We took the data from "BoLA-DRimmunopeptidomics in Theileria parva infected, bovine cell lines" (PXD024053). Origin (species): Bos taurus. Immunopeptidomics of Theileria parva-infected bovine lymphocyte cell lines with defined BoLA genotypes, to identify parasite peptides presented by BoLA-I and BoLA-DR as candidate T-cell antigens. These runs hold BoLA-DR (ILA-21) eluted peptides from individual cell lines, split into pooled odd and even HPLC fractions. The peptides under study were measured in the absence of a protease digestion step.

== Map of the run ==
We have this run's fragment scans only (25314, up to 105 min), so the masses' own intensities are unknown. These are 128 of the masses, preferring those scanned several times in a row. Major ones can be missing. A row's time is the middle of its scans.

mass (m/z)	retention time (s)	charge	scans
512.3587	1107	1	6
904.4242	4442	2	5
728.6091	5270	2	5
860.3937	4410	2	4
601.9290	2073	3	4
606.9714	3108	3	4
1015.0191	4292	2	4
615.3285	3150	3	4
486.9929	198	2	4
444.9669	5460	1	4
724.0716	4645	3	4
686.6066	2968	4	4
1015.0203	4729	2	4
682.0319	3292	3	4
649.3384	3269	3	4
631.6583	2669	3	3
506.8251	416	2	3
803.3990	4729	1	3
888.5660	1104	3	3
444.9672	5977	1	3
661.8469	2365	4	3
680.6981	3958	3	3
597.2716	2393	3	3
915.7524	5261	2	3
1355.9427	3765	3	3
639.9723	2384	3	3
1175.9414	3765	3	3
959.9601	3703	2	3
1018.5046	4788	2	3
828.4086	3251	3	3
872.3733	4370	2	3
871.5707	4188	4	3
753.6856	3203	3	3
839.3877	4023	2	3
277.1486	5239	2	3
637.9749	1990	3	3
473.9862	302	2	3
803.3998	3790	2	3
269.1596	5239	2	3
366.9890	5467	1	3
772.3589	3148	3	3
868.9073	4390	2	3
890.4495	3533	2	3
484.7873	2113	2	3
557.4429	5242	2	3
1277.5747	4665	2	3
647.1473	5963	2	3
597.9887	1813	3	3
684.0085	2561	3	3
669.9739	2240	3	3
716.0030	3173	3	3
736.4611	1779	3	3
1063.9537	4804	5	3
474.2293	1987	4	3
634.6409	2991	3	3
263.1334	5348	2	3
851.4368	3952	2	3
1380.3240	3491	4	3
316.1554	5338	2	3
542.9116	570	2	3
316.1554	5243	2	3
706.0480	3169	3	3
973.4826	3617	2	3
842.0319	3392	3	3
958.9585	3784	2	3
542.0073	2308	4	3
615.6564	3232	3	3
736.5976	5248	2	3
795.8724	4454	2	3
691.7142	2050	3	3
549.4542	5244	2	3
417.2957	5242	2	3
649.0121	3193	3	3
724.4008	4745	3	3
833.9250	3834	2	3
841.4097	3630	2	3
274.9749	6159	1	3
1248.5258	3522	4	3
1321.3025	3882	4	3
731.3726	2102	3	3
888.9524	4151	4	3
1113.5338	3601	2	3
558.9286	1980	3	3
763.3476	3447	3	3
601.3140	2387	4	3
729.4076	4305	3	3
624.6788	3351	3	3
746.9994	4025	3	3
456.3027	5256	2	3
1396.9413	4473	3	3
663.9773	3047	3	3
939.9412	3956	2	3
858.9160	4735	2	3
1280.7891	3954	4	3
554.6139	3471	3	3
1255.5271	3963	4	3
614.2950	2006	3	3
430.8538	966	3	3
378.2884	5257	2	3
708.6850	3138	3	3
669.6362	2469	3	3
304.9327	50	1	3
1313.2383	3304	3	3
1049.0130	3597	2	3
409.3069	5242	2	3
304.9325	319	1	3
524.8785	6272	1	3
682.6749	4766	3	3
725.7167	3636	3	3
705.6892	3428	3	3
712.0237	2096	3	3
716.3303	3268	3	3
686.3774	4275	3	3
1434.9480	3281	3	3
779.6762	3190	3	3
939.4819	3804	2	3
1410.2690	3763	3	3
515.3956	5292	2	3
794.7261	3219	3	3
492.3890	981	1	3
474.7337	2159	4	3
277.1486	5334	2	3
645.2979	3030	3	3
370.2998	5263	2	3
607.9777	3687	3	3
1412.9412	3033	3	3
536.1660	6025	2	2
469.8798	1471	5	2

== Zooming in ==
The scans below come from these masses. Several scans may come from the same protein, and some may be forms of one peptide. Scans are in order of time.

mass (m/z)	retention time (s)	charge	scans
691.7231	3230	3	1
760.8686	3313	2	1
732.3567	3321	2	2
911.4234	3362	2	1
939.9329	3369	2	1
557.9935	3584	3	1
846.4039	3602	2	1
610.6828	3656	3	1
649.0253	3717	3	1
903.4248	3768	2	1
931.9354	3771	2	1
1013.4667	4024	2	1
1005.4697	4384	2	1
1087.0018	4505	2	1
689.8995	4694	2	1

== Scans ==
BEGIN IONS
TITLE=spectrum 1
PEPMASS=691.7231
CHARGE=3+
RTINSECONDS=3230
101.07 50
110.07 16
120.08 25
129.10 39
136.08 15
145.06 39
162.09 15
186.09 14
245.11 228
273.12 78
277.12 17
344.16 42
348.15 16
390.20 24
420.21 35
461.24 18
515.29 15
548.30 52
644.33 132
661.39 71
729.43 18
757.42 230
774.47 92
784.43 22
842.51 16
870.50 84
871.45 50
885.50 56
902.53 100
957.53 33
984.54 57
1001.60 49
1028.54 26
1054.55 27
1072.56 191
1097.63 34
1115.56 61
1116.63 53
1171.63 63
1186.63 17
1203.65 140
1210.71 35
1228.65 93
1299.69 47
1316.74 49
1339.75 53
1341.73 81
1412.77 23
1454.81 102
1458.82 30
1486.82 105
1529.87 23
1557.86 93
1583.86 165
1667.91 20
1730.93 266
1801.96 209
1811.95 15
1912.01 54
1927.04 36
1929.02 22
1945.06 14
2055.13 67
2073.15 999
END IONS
Peptide: SRGTIEILSDVQLIKTGDK
ID confidence: high
From: Large ribosomal subunit protein uL10 (RPLP0, Q95140)
Labelled peaks:
420.21	y(4)
548.30	y(5)
661.39	y(6)
774.47	y(7)
902.53	y(8)
1001.60	y(9)
1116.63	y(10)
1203.65	y(11)
1316.74	y(12)
515.29	b(5)
644.33	b(6)
757.42	b(7)
870.50	b(8)
957.53	b(9)
1072.56	b(10)
1171.63	b(11)
1299.69	b(12)
1412.77	b(13)
1927.04	b(18)
129.10	y(1)-H2O
245.11	y(2)-NH3
885.50	y(8)-NH3
1186.63	y(11)-NH3
1054.55	b(10)-H2O
729.43	a(7)
842.51	a(8)
2073.15	precursor
101.07	imm Q
Looks chimeric with: SGQAFELILSPRSKESVPE [z=3] - b(2) 145.06, b(3) 273.12, b(4) 344.16, y(9) 1028.54, y(10) 1115.56, y(11) 1228.65, y(12) 1341.73, y(13) 1454.81, y(14) 1583.86, y(15) 1730.93, y(16) 1801.96

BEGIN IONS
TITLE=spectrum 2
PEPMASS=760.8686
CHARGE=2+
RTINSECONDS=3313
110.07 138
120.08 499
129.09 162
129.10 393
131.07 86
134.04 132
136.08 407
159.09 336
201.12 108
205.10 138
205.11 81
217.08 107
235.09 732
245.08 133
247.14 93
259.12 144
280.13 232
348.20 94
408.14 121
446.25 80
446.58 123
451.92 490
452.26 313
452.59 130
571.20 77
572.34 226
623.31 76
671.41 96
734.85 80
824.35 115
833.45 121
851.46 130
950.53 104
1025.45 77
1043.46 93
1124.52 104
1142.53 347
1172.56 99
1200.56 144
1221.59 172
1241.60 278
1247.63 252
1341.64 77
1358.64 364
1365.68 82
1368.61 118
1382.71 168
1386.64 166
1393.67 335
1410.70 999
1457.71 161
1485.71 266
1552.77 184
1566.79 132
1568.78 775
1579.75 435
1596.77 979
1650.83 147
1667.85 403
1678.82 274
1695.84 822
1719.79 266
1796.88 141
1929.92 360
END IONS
Peptide: EDYYVSKSAVVFGG
ID confidence: high
From: Metal cation symporter ZIP14 (SLC39A14, A5D7L5)
Labelled peaks:
280.13	y(3)
851.46	y(9)
950.53	y(10)
245.08	b(2)
408.14	b(3)
571.20	b(4)
1043.46	b(9)
1142.53	b(10)
1241.60	b(11)
833.45	y(9)-H2O
1025.45	b(9)-H2O
1124.52	b(10)-H2O
217.08	a(2)
120.08	imm F
136.08	imm Y

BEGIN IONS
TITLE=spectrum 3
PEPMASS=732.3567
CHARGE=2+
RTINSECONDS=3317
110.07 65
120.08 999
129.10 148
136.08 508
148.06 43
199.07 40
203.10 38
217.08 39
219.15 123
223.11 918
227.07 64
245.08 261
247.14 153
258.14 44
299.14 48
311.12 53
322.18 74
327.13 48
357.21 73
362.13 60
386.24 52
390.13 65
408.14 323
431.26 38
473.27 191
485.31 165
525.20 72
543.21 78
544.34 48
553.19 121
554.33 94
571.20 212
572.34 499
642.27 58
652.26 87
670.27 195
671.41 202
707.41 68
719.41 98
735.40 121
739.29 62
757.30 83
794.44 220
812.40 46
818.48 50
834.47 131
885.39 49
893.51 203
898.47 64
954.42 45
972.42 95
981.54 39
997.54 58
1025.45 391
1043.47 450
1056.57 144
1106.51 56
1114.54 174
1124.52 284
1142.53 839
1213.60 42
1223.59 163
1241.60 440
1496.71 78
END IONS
Against scan 2, the neutral mass is about 57.02 Da lighter. Shared peaks include scan 2's b(2), b(3), b(4), b(9), b(10) and b(11). Moved by the same mass: that scan's y(3) to 223.11 (y(2) here), y(9) to 794.44 (y(8) here), y(10) to 893.51 (y(9) here).
Peptide: EDYYVSKSAVVFG
ID confidence: high
From: Metal cation symporter ZIP14 (SLC39A14, A5D7L5)
Labelled peaks:
223.11	y(2)
322.18	y(3)
707.41	y(7)
794.44	y(8)
893.51	y(9)
1056.57	y(10)
245.08	b(2)
408.14	b(3)
571.20	b(4)
670.27	b(5)
757.30	b(6)
885.39	b(7)
972.42	b(8)
1043.47	b(9)
1142.53	b(10)
1241.60	b(11)
227.07	b(2)-H2O
390.13	b(3)-H2O
553.19	b(4)-H2O
652.26	b(5)-H2O
739.29	b(6)-H2O
954.42	b(8)-H2O
1025.45	b(9)-H2O
1124.52	b(10)-H2O
1223.59	b(11)-H2O
217.08	a(2)
543.21	a(4)
642.27	a(5)
1114.54	a(10)
1213.60	a(11)
219.15	int VF-CO
247.14	int VF
258.14	int SAV
299.14	int YY-CO
327.13	int YY
357.21	int SAVV
386.24	int KSAV
120.08	imm F
136.08	imm Y

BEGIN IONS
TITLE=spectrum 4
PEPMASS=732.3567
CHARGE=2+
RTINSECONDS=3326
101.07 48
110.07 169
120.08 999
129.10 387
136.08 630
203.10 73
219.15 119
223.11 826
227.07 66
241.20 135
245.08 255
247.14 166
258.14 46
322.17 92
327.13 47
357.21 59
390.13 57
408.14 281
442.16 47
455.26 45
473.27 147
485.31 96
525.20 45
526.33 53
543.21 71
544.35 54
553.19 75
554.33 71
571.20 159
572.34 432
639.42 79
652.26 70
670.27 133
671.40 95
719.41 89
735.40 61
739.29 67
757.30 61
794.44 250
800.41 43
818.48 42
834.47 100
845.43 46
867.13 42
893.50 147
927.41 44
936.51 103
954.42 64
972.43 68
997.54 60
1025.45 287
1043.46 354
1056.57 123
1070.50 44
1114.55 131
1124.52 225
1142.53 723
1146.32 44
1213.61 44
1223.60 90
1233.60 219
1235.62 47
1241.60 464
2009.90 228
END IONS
The same precursor as scan 3 and at about the same time. Shared peaks include scan 3's b(9), b(10), b(11), y(2), y(3), y(8), y(9) and y(10).
Peptide: EDYYVSKSAVVFG
ID confidence: high
From: Metal cation symporter ZIP14 (SLC39A14, A5D7L5)
Labelled peaks:
223.11	y(2)
322.17	y(3)
794.44	y(8)
893.50	y(9)
1056.57	y(10)
245.08	b(2)
408.14	b(3)
571.20	b(4)
670.27	b(5)
757.30	b(6)
972.43	b(8)
1043.46	b(9)
1142.53	b(10)
1241.60	b(11)
227.07	b(2)-H2O
390.13	b(3)-H2O
553.19	b(4)-H2O
652.26	b(5)-H2O
739.29	b(6)-H2O
954.42	b(8)-H2O
1025.45	b(9)-H2O
1124.52	b(10)-H2O
1223.60	b(11)-H2O
543.21	a(4)
219.15	int VF-CO
247.14	int VF
258.14	int SAV
327.13	int YY
357.21	int SAVV
442.16	int DYY
120.08	imm F
136.08	imm Y

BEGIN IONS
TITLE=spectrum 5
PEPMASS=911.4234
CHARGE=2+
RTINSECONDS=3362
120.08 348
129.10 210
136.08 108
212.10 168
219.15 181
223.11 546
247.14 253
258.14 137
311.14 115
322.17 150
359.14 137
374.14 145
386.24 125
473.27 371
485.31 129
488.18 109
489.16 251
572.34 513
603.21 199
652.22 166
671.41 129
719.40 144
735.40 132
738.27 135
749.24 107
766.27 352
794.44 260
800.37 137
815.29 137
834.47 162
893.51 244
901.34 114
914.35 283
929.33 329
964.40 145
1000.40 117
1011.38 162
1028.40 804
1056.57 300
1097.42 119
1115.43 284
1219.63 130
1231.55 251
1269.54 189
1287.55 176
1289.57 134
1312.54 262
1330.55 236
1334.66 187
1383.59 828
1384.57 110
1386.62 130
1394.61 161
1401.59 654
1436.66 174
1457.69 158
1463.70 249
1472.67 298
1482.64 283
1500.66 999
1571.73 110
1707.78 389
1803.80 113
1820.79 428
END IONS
Relative to scan 3, this peptide measures about 358.13 Da heavier. Shared peaks include that scan's y(2), y(3), y(8), y(9) and y(10). Shifted by that mass: scan 3's b(2) to 603.21 (b(5) here), b(3) to 766.27 (b(6) here), b(4) to 929.33 (b(7) here), b(5) to 1028.40 (b(8) here), b(6) to 1115.43 (b(9) here).
Peptide: NPM[Oxidation]EDYYVSKSAVVFG
ID confidence: high
From: Metal cation symporter ZIP14 (SLC39A14, A5D7L5)
Labelled peaks:
223.11	y(2)
322.17	y(3)
794.44	y(8)
893.51	y(9)
1056.57	y(10)
1219.63	y(11)
1334.66	y(12)
1463.70	y(13)
1707.78	y(15)
212.10	b(2)
359.14	b(3)
488.18	b(4)
603.21	b(5)
766.27	b(6)
929.33	b(7)
1028.40	b(8)
1115.43	b(9)
1330.55	b(11)
1401.59	b(12)
1500.66	b(13)
800.37	b(14)^2
749.24	b(6)-NH3
964.40	b(8)-CH4SO
1011.38	b(8)-NH3
1097.42	b(9)-H2O
1312.54	b(11)-H2O
1383.59	b(12)-H2O
1384.57	b(12)-NH3
1436.66	b(13)-CH4SO
1482.64	b(13)-H2O
738.27	a(6)
1000.40	a(8)
1472.67	a(13)
219.15	int VF-CO
247.14	int VF
258.14	int SAV
374.14	int PM[Oxidation]E
386.24	int KSAV
489.16	int PM[Oxidation]ED
652.22	int PM[Oxidation]EDY
815.29	int PM[Oxidation]EDYY
120.08	imm F
136.08	imm Y

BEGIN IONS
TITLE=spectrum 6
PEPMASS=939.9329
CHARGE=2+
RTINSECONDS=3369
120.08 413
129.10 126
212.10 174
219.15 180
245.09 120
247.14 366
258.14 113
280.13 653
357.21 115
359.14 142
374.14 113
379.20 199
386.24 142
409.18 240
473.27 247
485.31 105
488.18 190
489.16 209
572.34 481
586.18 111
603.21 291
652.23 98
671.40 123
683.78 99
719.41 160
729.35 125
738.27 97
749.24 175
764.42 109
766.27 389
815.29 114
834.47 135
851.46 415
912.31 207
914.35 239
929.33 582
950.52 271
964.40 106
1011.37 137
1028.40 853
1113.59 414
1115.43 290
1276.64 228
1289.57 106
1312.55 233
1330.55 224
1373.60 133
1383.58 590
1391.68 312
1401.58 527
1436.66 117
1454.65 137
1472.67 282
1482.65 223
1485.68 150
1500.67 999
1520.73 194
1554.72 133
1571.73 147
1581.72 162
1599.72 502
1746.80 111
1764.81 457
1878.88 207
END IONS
Against scan 5, the neutral mass is about 57.02 Da heavier. Recurring here: scan 5's b(5), b(6), b(7), b(8), b(9), b(11), b(12) and b(13). Moved by the same mass: scan 5's y(2) to 280.13 (y(3) here), y(3) to 379.20 (y(4) here), y(8) to 851.46 (y(9) here), y(9) to 950.52 (y(10) here), y(10) to 1113.59 (y(11) here).
Peptide: NPM[Oxidation]EDYYVSKSAVVFGG
ID confidence: high
From: Metal cation symporter ZIP14 (SLC39A14, A5D7L5)
Labelled peaks:
280.13	y(3)
379.20	y(4)
764.42	y(8)
851.46	y(9)
950.52	y(10)
1113.59	y(11)
1276.64	y(12)
1391.68	y(13)
1520.73	y(14)
1764.81	y(16)
212.10	b(2)
359.14	b(3)
488.18	b(4)
603.21	b(5)
766.27	b(6)
929.33	b(7)
1028.40	b(8)
1115.43	b(9)
1330.55	b(11)
1401.58	b(12)
1500.67	b(13)
1599.72	b(14)
1746.80	b(15)
586.18	b(5)-NH3
749.24	b(6)-NH3
912.31	b(7)-NH3
964.40	b(8)-CH4SO
1011.37	b(8)-NH3
1312.55	b(11)-H2O
1383.58	b(12)-H2O
1436.66	b(13)-CH4SO
1482.65	b(13)-H2O
1581.72	b(14)-H2O
738.27	a(6)
1373.60	a(12)
1472.67	a(13)
1571.73	a(14)
219.15	int VF-CO
245.09	int PM[Oxidation]
247.14	int VF
258.14	int SAV
357.21	int SAVV
374.14	int PM[Oxidation]E
386.24	int KSAV
489.16	int PM[Oxidation]ED
652.23	int PM[Oxidation]EDY
815.29	int PM[Oxidation]EDYY
120.08	imm F

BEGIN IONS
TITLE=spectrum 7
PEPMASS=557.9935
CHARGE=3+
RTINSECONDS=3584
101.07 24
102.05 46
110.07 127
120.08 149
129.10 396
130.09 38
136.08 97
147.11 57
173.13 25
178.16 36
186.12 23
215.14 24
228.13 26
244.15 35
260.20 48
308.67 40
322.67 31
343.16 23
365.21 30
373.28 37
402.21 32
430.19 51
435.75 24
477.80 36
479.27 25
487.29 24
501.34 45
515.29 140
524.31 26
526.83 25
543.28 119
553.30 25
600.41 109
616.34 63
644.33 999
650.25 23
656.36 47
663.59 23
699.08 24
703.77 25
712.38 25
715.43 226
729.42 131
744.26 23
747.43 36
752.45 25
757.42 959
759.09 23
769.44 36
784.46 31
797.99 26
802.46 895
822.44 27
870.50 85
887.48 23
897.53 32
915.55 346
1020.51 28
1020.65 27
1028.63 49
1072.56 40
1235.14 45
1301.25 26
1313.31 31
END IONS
Relative to scan 1, the neutral mass is about 401.19 Da lighter. The peaks in common include scan 1's b(5), b(6), b(7), b(8) and b(10). Shifted by that mass: scan 1's y(5) to 147.11 (y(1) here), y(6) to 260.20 (y(2) here), y(7) to 373.28 (y(3) here), y(8) to 501.34 (y(4) here), y(9) to 600.41 (y(5) here).
Peptide: SRGTIEILSDVQLIK
ID confidence: high
From: Large ribosomal subunit protein uL10 (RPLP0, Q95140)
Labelled peaks:
147.11	y(1)
260.20	y(2)
373.28	y(3)
501.34	y(4)
600.41	y(5)
715.43	y(6)
802.46	y(7)
915.55	y(8)
1028.63	y(9)
402.21	b(4)
515.29	b(5)
644.33	b(6)
322.67	b(6)^2
757.42	b(7)
870.50	b(8)
435.75	b(8)^2
479.27	b(9)^2
1072.56	b(10)
129.10	y(1)-H2O
130.09	y(1)-NH3
784.46	y(7)-H2O
897.53	y(8)-H2O
487.29	a(5)
616.34	a(6)
729.42	a(7)
215.14	int TI
228.13	int VQ
343.16	int DVQ
430.19	int SDVQ
101.07	imm Q
102.05	imm E

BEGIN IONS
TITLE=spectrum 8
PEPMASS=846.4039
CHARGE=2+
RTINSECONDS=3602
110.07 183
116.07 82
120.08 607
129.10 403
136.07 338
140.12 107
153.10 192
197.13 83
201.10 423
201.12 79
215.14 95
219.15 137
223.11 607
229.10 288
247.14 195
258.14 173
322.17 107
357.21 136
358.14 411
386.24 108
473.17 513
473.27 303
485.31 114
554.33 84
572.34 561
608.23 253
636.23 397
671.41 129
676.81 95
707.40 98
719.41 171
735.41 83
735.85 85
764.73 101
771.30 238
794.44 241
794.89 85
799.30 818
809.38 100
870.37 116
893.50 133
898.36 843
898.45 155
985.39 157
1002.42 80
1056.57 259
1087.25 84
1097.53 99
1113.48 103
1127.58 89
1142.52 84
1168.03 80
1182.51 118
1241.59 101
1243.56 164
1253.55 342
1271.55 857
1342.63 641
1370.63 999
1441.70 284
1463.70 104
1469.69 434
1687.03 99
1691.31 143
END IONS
Against scan 3, the neutral mass is about 228.09 Da heavier. Shared peaks include that scan's y(2), y(3), y(7), y(8), y(9) and y(10). Shifted by that mass: scan 3's b(2) to 473.17 (b(4) here), b(3) to 636.23 (b(5) here), b(4) to 799.30 (b(6) here), b(5) to 898.36 (b(7) here), b(6) to 985.39 (b(8) here).
Peptide: PMEDYYVSKSAVVFG
ID confidence: high
From: Metal cation symporter ZIP14 (SLC39A14, A5D7L5)
Labelled peaks:
223.11	y(2)
322.17	y(3)
707.40	y(7)
794.44	y(8)
893.50	y(9)
1056.57	y(10)
1463.70	y(13)
229.10	b(2)
358.14	b(3)
473.17	b(4)
636.23	b(5)
799.30	b(6)
898.36	b(7)
985.39	b(8)
1113.48	b(9)
1271.55	b(11)
1370.63	b(12)
1469.69	b(13)
1182.51	b(10)-H2O
1253.55	b(11)-H2O
676.81	b(12)-H2O^2
201.10	a(2)
608.23	a(5)
771.30	a(6)
870.37	a(7)
1243.56	a(11)
1342.63	a(12)
1441.70	a(13)
219.15	int VF-CO
247.14	int VF
258.14	int SAV
357.21	int SAVV
386.24	int KSAV
120.08	imm F
136.07	imm Y

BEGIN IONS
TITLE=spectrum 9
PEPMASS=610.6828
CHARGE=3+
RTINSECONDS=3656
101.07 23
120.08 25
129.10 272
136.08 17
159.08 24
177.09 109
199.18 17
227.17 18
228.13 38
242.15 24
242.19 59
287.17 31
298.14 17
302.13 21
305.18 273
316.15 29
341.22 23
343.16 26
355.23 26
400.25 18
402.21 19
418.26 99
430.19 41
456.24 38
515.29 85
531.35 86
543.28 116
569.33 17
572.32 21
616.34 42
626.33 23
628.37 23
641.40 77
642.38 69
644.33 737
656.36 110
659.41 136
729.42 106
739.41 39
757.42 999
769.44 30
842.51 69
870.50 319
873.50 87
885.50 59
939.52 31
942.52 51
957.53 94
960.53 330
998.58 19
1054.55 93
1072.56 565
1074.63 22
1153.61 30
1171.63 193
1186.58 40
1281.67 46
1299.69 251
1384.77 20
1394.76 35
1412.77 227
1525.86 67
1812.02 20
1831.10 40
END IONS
Against scan 7, the neutral mass is about 158.07 Da heavier. Shared peaks include that scan's b(4), b(5), b(6), b(7), b(8) and b(10). Shifted by that mass: that scan's y(1) to 305.18 (y(3) here), y(2) to 418.26 (y(4) here), y(3) to 531.35 (y(5) here), y(4) to 659.41 (y(6) here), y(6) to 873.50 (y(8) here).
Peptide: SRGTIEILSDVQLIKTG
ID confidence: high
From: Large ribosomal subunit protein uL10 (RPLP0, Q95140)
Labelled peaks:
177.09	y(2)
305.18	y(3)
418.26	y(4)
531.35	y(5)
659.41	y(6)
873.50	y(8)
960.53	y(9)
402.21	b(4)
515.29	b(5)
644.33	b(6)
757.42	b(7)
870.50	b(8)
957.53	b(9)
1072.56	b(10)
1171.63	b(11)
1299.69	b(12)
1412.77	b(13)
1525.86	b(14)
159.08	y(2)-H2O
287.17	y(3)-H2O
400.25	y(4)-H2O
641.40	y(6)-H2O
642.38	y(6)-NH3
942.52	y(9)-H2O
626.33	b(6)-H2O
739.41	b(7)-H2O
939.52	b(9)-H2O
1054.55	b(10)-H2O
1153.61	b(11)-H2O
1281.67	b(12)-H2O
1394.76	b(13)-H2O
616.34	a(6)
729.42	a(7)
842.51	a(8)
1384.77	a(13)
199.18	int IL-CO
227.17	int IL
228.13	int VQ
242.15	int QL
242.19	int IK
298.14	int LSD-H2O
302.13	int SDV
316.15	int LSD
341.22	int VQL
343.16	int DVQ
355.23	int QLI
430.19	int SDVQ
456.24	int DVQL
101.07	imm Q

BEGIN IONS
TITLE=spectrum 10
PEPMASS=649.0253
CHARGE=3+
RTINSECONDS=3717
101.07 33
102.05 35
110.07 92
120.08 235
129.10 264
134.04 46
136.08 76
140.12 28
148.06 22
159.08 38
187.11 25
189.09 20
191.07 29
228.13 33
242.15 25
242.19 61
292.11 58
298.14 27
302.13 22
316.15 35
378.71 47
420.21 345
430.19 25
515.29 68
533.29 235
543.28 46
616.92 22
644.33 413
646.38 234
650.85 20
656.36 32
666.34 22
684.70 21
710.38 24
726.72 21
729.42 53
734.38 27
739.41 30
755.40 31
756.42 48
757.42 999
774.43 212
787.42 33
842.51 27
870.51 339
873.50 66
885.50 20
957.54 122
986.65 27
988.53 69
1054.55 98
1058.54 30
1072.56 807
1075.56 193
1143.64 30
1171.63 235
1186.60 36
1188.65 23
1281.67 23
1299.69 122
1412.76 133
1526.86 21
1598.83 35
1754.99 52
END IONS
Relative to scan 9, this peptide measures about 115.03 Da heavier. Recurring here: that scan's b(6), b(7), b(8), b(9), b(10), b(11), b(12) and b(13). Shifted by that mass: scan 9's y(2) to 292.11 (y(3) here), y(3) to 420.21 (y(4) here), y(4) to 533.29 (y(5) here), y(5) to 646.38 (y(6) here), y(6) to 774.43 (y(7) here).
Peptide: SRGTIEILSDVQLIKTGD
ID confidence: high
From: Large ribosomal subunit protein uL10 (RPLP0, Q95140)
Labelled peaks:
134.04	y(1)
191.07	y(2)
292.11	y(3)
420.21	y(4)
533.29	y(5)
646.38	y(6)
774.43	y(7)
873.50	y(8)
988.53	y(9)
1075.56	y(10)
1188.65	y(11)
515.29	b(5)
644.33	b(6)
757.42	b(7)
870.51	b(8)
957.54	b(9)
1072.56	b(10)
1171.63	b(11)
1299.69	b(12)
1412.76	b(13)
1754.99	b(16)
756.42	y(7)-H2O
378.71	y(7)-H2O^2
1058.54	y(10)-NH3
739.41	b(7)-H2O
1054.55	b(10)-H2O
1281.67	b(12)-H2O
729.42	a(7)
842.51	a(8)
1143.64	a(11)
159.08	int GT
228.13	int VQ
242.15	int QL
242.19	int IK
298.14	int LSD-H2O
302.13	int SDV
316.15	int LSD
430.19	int SDVQ
101.07	imm Q
102.05	imm E

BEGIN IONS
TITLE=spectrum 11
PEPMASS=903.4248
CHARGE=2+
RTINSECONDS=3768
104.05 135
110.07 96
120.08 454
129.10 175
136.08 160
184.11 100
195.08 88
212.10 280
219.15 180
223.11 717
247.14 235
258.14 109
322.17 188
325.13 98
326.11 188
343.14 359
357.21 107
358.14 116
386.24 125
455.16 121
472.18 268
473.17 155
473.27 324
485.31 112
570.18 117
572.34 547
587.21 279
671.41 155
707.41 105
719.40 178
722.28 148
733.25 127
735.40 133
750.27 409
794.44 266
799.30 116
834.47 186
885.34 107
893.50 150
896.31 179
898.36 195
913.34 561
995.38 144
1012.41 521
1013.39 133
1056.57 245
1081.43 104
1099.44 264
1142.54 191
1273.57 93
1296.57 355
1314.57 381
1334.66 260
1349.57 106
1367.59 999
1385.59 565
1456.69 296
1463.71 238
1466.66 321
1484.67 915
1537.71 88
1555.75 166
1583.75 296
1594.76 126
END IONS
Against scan 5, this peptide measures about 16.00 Da lighter. Shared peaks include that scan's b(2), y(2), y(3), y(8), y(9), y(10), y(12) and y(13). Shifted by that mass: that scan's b(3) to 343.14, b(4) to 472.18, b(5) to 587.21, b(6) to 750.27, b(7) to 913.34.
Peptide: NPMEDYYVSKSAVVFG
ID confidence: high
From: Metal cation symporter ZIP14 (SLC39A14, A5D7L5)
Labelled peaks:
223.11	y(2)
322.17	y(3)
707.41	y(7)
794.44	y(8)
893.50	y(9)
1056.57	y(10)
1334.66	y(12)
1463.71	y(13)
212.10	b(2)
343.14	b(3)
472.18	b(4)
587.21	b(5)
750.27	b(6)
913.34	b(7)
1012.41	b(8)
1099.44	b(9)
1314.57	b(11)
1385.59	b(12)
1484.67	b(13)
1583.75	b(14)
195.08	b(2)-NH3
325.13	b(3)-H2O
326.11	b(3)-NH3
455.16	b(4)-NH3
570.18	b(5)-NH3
733.25	b(6)-NH3
896.31	b(7)-NH3
995.38	b(8)-NH3
1081.43	b(9)-H2O
1367.59	b(12)-H2O
1466.66	b(13)-H2O
184.11	a(2)
722.28	a(6)
885.34	a(7)
1555.75	a(14)
219.15	int VF-CO
247.14	int VF
258.14	int SAV
357.21	int SAVV
358.14	int PME
386.24	int KSAV
473.17	int PMED
799.30	int PMEDYY
104.05	imm M
120.08	imm F
136.08	imm Y

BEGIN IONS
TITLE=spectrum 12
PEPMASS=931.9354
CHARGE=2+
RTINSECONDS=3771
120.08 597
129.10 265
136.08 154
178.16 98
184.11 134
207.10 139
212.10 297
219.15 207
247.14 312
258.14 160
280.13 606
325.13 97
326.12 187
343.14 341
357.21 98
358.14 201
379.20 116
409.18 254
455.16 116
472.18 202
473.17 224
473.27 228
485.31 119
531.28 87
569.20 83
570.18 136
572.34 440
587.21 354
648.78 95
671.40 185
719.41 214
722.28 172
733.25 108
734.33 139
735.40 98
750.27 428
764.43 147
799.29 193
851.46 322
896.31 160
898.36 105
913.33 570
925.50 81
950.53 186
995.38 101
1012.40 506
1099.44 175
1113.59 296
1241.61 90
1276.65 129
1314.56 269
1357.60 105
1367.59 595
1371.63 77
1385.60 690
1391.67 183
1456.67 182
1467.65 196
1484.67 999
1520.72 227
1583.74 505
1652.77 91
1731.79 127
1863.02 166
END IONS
Compared with scan 6, the neutral mass is about 16.00 Da lighter. The peaks in common include scan 6's y(4), y(8), y(9), y(10), y(11), y(12), y(13) and y(14). Shifted by that mass: scan 6's b(3) to 343.14, b(4) to 472.18, b(5) to 587.21, b(6) to 750.27, b(7) to 913.33.
Peptide: NPMEDYYVSKSAVVFGG
ID confidence: high
From: Metal cation symporter ZIP14 (SLC39A14, A5D7L5)
Labelled peaks:
280.13	y(3)
379.20	y(4)
764.43	y(8)
851.46	y(9)
950.53	y(10)
1113.59	y(11)
1276.65	y(12)
1391.67	y(13)
1520.72	y(14)
212.10	b(2)
343.14	b(3)
472.18	b(4)
587.21	b(5)
750.27	b(6)
913.33	b(7)
1012.40	b(8)
1099.44	b(9)
1314.56	b(11)
1385.60	b(12)
1484.67	b(13)
1583.74	b(14)
1731.79	y(16)-NH3
325.13	b(3)-H2O
326.12	b(3)-NH3
455.16	b(4)-NH3
569.20	b(5)-H2O
570.18	b(5)-NH3
733.25	b(6)-NH3
896.31	b(7)-NH3
995.38	b(8)-NH3
648.78	b(11)-H2O^2
1367.59	b(12)-H2O
1467.65	b(13)-NH3
734.33	b(13)-NH3^2
184.11	a(2)
722.28	a(6)
1357.60	a(12)
1456.67	a(13)
219.15	int VF-CO
247.14	int VF
258.14	int SAV
357.21	int SAVV
358.14	int PME
473.17	int PMED
799.29	int PMEDYY
120.08	imm F
136.08	imm Y

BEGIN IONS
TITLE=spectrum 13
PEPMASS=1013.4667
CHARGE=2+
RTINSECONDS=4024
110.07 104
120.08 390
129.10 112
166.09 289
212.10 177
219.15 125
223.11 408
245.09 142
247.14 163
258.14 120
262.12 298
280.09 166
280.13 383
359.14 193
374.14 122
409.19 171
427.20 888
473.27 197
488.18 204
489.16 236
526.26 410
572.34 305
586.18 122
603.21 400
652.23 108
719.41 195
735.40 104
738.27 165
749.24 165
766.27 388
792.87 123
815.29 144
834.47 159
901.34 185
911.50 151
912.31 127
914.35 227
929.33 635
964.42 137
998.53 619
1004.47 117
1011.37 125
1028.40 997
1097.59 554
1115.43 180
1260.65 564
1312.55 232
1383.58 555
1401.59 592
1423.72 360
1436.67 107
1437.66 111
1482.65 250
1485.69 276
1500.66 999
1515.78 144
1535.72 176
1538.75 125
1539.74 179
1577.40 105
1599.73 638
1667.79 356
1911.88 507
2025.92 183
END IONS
Against scan 6, this peptide measures about 147.07 Da heavier. Recurring here: that scan's b(5), b(6), b(7), b(8), b(9), b(12), b(13) and b(14). Shifted by that mass: that scan's y(3) to 427.20 (y(4) here), y(4) to 526.26 (y(5) here), y(8) to 911.50 (y(9) here), y(9) to 998.53 (y(10) here), y(10) to 1097.59 (y(11) here).
Peptide: NPM[Oxidation]EDYYVSKSAVVFGGF
ID confidence: high
From: Metal cation symporter ZIP14 (SLC39A14, A5D7L5)
Labelled peaks:
166.09	y(1)
223.11	y(2)
280.13	y(3)
427.20	y(4)
526.26	y(5)
911.50	y(9)
998.53	y(10)
1097.59	y(11)
1260.65	y(12)
1423.72	y(13)
1538.75	y(14)
1667.79	y(15)
1911.88	y(17)
212.10	b(2)
359.14	b(3)
488.18	b(4)
603.21	b(5)
766.27	b(6)
929.33	b(7)
1028.40	b(8)
1115.43	b(9)
1401.59	b(12)
1500.66	b(13)
1599.73	b(14)
262.12	y(3)-H2O
409.19	y(4)-H2O
586.18	b(5)-NH3
749.24	b(6)-NH3
912.31	b(7)-NH3
1011.37	b(8)-NH3
1312.55	b(11)-H2O
1383.58	b(12)-H2O
1436.67	b(13)-CH4SO
1482.65	b(13)-H2O
738.27	a(6)
901.34	a(7)
1004.47	precursor-H2O^2
2025.92	precursor
219.15	int VF-CO
245.09	int PM[Oxidation]
247.14	int VF
258.14	int SAV
374.14	int PM[Oxidation]E
489.16	int PM[Oxidation]ED
652.23	int PM[Oxidation]EDY
815.29	int PM[Oxidation]EDYY
120.08	imm F
1437.66	b(13)-CH4SO 13C
1539.74	y(14) 13C

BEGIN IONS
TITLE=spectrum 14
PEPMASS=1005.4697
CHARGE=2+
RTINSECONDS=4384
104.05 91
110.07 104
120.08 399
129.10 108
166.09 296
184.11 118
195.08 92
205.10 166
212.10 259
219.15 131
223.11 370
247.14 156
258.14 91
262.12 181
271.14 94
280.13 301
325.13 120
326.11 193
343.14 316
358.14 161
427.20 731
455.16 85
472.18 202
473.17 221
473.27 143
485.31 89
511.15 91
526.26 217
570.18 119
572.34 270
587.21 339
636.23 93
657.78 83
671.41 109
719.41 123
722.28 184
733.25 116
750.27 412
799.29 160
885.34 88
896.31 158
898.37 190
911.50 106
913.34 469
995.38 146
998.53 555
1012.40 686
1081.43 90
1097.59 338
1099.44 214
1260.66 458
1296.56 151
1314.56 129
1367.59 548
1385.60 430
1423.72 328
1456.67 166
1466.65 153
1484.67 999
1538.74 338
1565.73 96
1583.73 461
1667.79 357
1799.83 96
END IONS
Against scan 13, the neutral mass is about 15.99 Da lighter. Shared peaks include scan 13's y(5), y(9), y(10), y(11), y(12), y(13), y(14) and y(15). Moved by the same mass: that scan's b(3) to 343.14, b(4) to 472.18, b(5) to 587.21, b(6) to 750.27, b(7) to 913.34.
Peptide: NPMEDYYVSKSAVVFGGF
ID confidence: high
From: Metal cation symporter ZIP14 (SLC39A14, A5D7L5)
Labelled peaks:
166.09	y(1)
223.11	y(2)
280.13	y(3)
427.20	y(4)
526.26	y(5)
911.50	y(9)
998.53	y(10)
1097.59	y(11)
1260.66	y(12)
1423.72	y(13)
1538.74	y(14)
1667.79	y(15)
212.10	b(2)
343.14	b(3)
472.18	b(4)
587.21	b(5)
750.27	b(6)
913.34	b(7)
1012.40	b(8)
1099.44	b(9)
1314.56	b(11)
657.78	b(11)^2
1385.60	b(12)
1484.67	b(13)
1583.73	b(14)
205.10	y(2)-H2O
262.12	y(3)-H2O
195.08	b(2)-NH3
325.13	b(3)-H2O
326.11	b(3)-NH3
455.16	b(4)-NH3
570.18	b(5)-NH3
733.25	b(6)-NH3
896.31	b(7)-NH3
995.38	b(8)-NH3
1081.43	b(9)-H2O
1296.56	b(11)-H2O
1367.59	b(12)-H2O
1466.65	b(13)-H2O
1565.73	b(14)-H2O
184.11	a(2)
722.28	a(6)
885.34	a(7)
1456.67	a(13)
219.15	int VF-CO
247.14	int VF
258.14	int SAV
358.14	int PME
473.17	int PMED
636.23	int PMEDY
799.29	int PMEDYY
104.05	imm M
120.08	imm F

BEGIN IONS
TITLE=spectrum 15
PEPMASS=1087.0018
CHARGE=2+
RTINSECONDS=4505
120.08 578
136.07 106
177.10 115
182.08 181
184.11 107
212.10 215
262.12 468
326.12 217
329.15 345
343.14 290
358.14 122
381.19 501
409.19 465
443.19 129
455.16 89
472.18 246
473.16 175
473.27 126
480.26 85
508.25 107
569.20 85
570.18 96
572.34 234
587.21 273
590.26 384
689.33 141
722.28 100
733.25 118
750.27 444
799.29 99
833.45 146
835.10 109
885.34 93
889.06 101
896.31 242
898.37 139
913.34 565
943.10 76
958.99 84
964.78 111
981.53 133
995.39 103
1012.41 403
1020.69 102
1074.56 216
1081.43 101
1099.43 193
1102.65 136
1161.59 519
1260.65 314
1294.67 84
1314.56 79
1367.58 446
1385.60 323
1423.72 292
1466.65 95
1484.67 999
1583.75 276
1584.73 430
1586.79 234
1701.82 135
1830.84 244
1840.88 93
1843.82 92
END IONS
Against scan 14, the neutral mass is about 163.06 Da heavier. Recurring here: that scan's b(6), b(7), b(8), b(9), b(11), b(12), b(13) and b(14). Shifted by that mass: that scan's y(1) to 329.15 (y(2) here), y(3) to 443.19 (y(4) here), y(4) to 590.26 (y(5) here), y(5) to 689.33 (y(6) here), y(9) to 1074.56 (y(10) here).
Peptide: NPMEDYYVSKSAVVFGGFY
ID confidence: high
From: Metal cation symporter ZIP14 (SLC39A14, A5D7L5)
Labelled peaks:
182.08	y(1)
329.15	y(2)
443.19	y(4)
590.26	y(5)
689.33	y(6)
1074.56	y(10)
1161.59	y(11)
1260.65	y(12)
1423.72	y(13)
1586.79	y(14)
1701.82	y(15)
1830.84	y(16)
212.10	b(2)
343.14	b(3)
472.18	b(4)
587.21	b(5)
750.27	b(6)
913.34	b(7)
1012.41	b(8)
1099.43	b(9)
1314.56	b(11)
1385.60	b(12)
1484.67	b(13)
1583.75	b(14)
326.12	b(3)-NH3
455.16	b(4)-NH3
569.20	b(5)-H2O
570.18	b(5)-NH3
733.25	b(6)-NH3
896.31	b(7)-NH3
995.39	b(8)-NH3
1081.43	b(9)-H2O
1367.58	b(12)-H2O
1466.65	b(13)-H2O
184.11	a(2)
722.28	a(6)
885.34	a(7)
262.12	int FGG
358.14	int PME
409.19	int FGGF
799.29	int PMEDYY
120.08	imm F
136.07	imm Y

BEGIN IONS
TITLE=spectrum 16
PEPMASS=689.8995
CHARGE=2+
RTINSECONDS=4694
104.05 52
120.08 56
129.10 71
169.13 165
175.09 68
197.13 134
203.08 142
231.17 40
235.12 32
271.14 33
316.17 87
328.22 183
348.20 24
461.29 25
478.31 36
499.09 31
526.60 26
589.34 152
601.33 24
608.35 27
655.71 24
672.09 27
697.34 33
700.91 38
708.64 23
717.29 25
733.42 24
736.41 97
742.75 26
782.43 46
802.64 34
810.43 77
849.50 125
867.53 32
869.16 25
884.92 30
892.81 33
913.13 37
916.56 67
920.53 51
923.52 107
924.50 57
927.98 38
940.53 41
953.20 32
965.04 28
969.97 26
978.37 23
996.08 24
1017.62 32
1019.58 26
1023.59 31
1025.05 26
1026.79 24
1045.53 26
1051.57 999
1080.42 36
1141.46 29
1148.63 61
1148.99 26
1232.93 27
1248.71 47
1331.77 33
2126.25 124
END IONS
Peptide: MALFPHLLQPVL
ID confidence: high
From: Exportin-2 (CSE1L, A5D785)
Labelled peaks:
231.17	y(2)
328.22	y(3)
916.56	y(8)
203.08	b(2)
316.17	b(3)
697.34	b(6)
810.43	b(7)
923.52	b(8)
1051.57	b(9)
1148.63	b(10)
175.09	a(2)
782.43	a(7)
169.13	int PV-CO
197.13	int PV
235.12	int PH
348.20	int PHL
461.29	int PHLL
589.34	int PHLLQ
104.05	imm M
120.08	imm F

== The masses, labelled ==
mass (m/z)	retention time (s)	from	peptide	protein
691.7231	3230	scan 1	SRGTIEILSDVQLIKTGDK	RPLP0
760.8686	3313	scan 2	EDYYVSKSAVVFGG	SLC39A14
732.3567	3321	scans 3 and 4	EDYYVSKSAVVFG	SLC39A14
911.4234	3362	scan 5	NPM[Oxidation]EDYYVSKSAVVFG	SLC39A14
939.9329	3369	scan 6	NPM[Oxidation]EDYYVSKSAVVFGG	SLC39A14
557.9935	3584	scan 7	SRGTIEILSDVQLIK	RPLP0
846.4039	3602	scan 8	PMEDYYVSKSAVVFG	SLC39A14
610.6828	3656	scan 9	SRGTIEILSDVQLIKTG	RPLP0
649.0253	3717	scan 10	SRGTIEILSDVQLIKTGD	RPLP0
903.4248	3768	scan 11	NPMEDYYVSKSAVVFG	SLC39A14
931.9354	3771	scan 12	NPMEDYYVSKSAVVFGG	SLC39A14
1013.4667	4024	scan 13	NPM[Oxidation]EDYYVSKSAVVFGGF	SLC39A14
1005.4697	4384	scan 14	NPMEDYYVSKSAVVFGGF	SLC39A14
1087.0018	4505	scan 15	NPMEDYYVSKSAVVFGGFY	SLC39A14
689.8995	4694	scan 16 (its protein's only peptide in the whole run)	MALFPHLLQPVL	CSE1L (rests on one peptide)

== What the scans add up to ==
- Scans 1, 7, 9 and 10: 4 peptides of Large ribosomal subunit protein uL10 (RPLP0, Q95140). These scans cover residues 148-166 of its 318 residues.
- Scans 2, 3, 4, 5, 6, 8, 11, 12, 13, 14 and 15: 7 peptides of Metal cation symporter ZIP14 (SLC39A14, A5D7L5). These scans cover residues 212-230 of its 490 residues.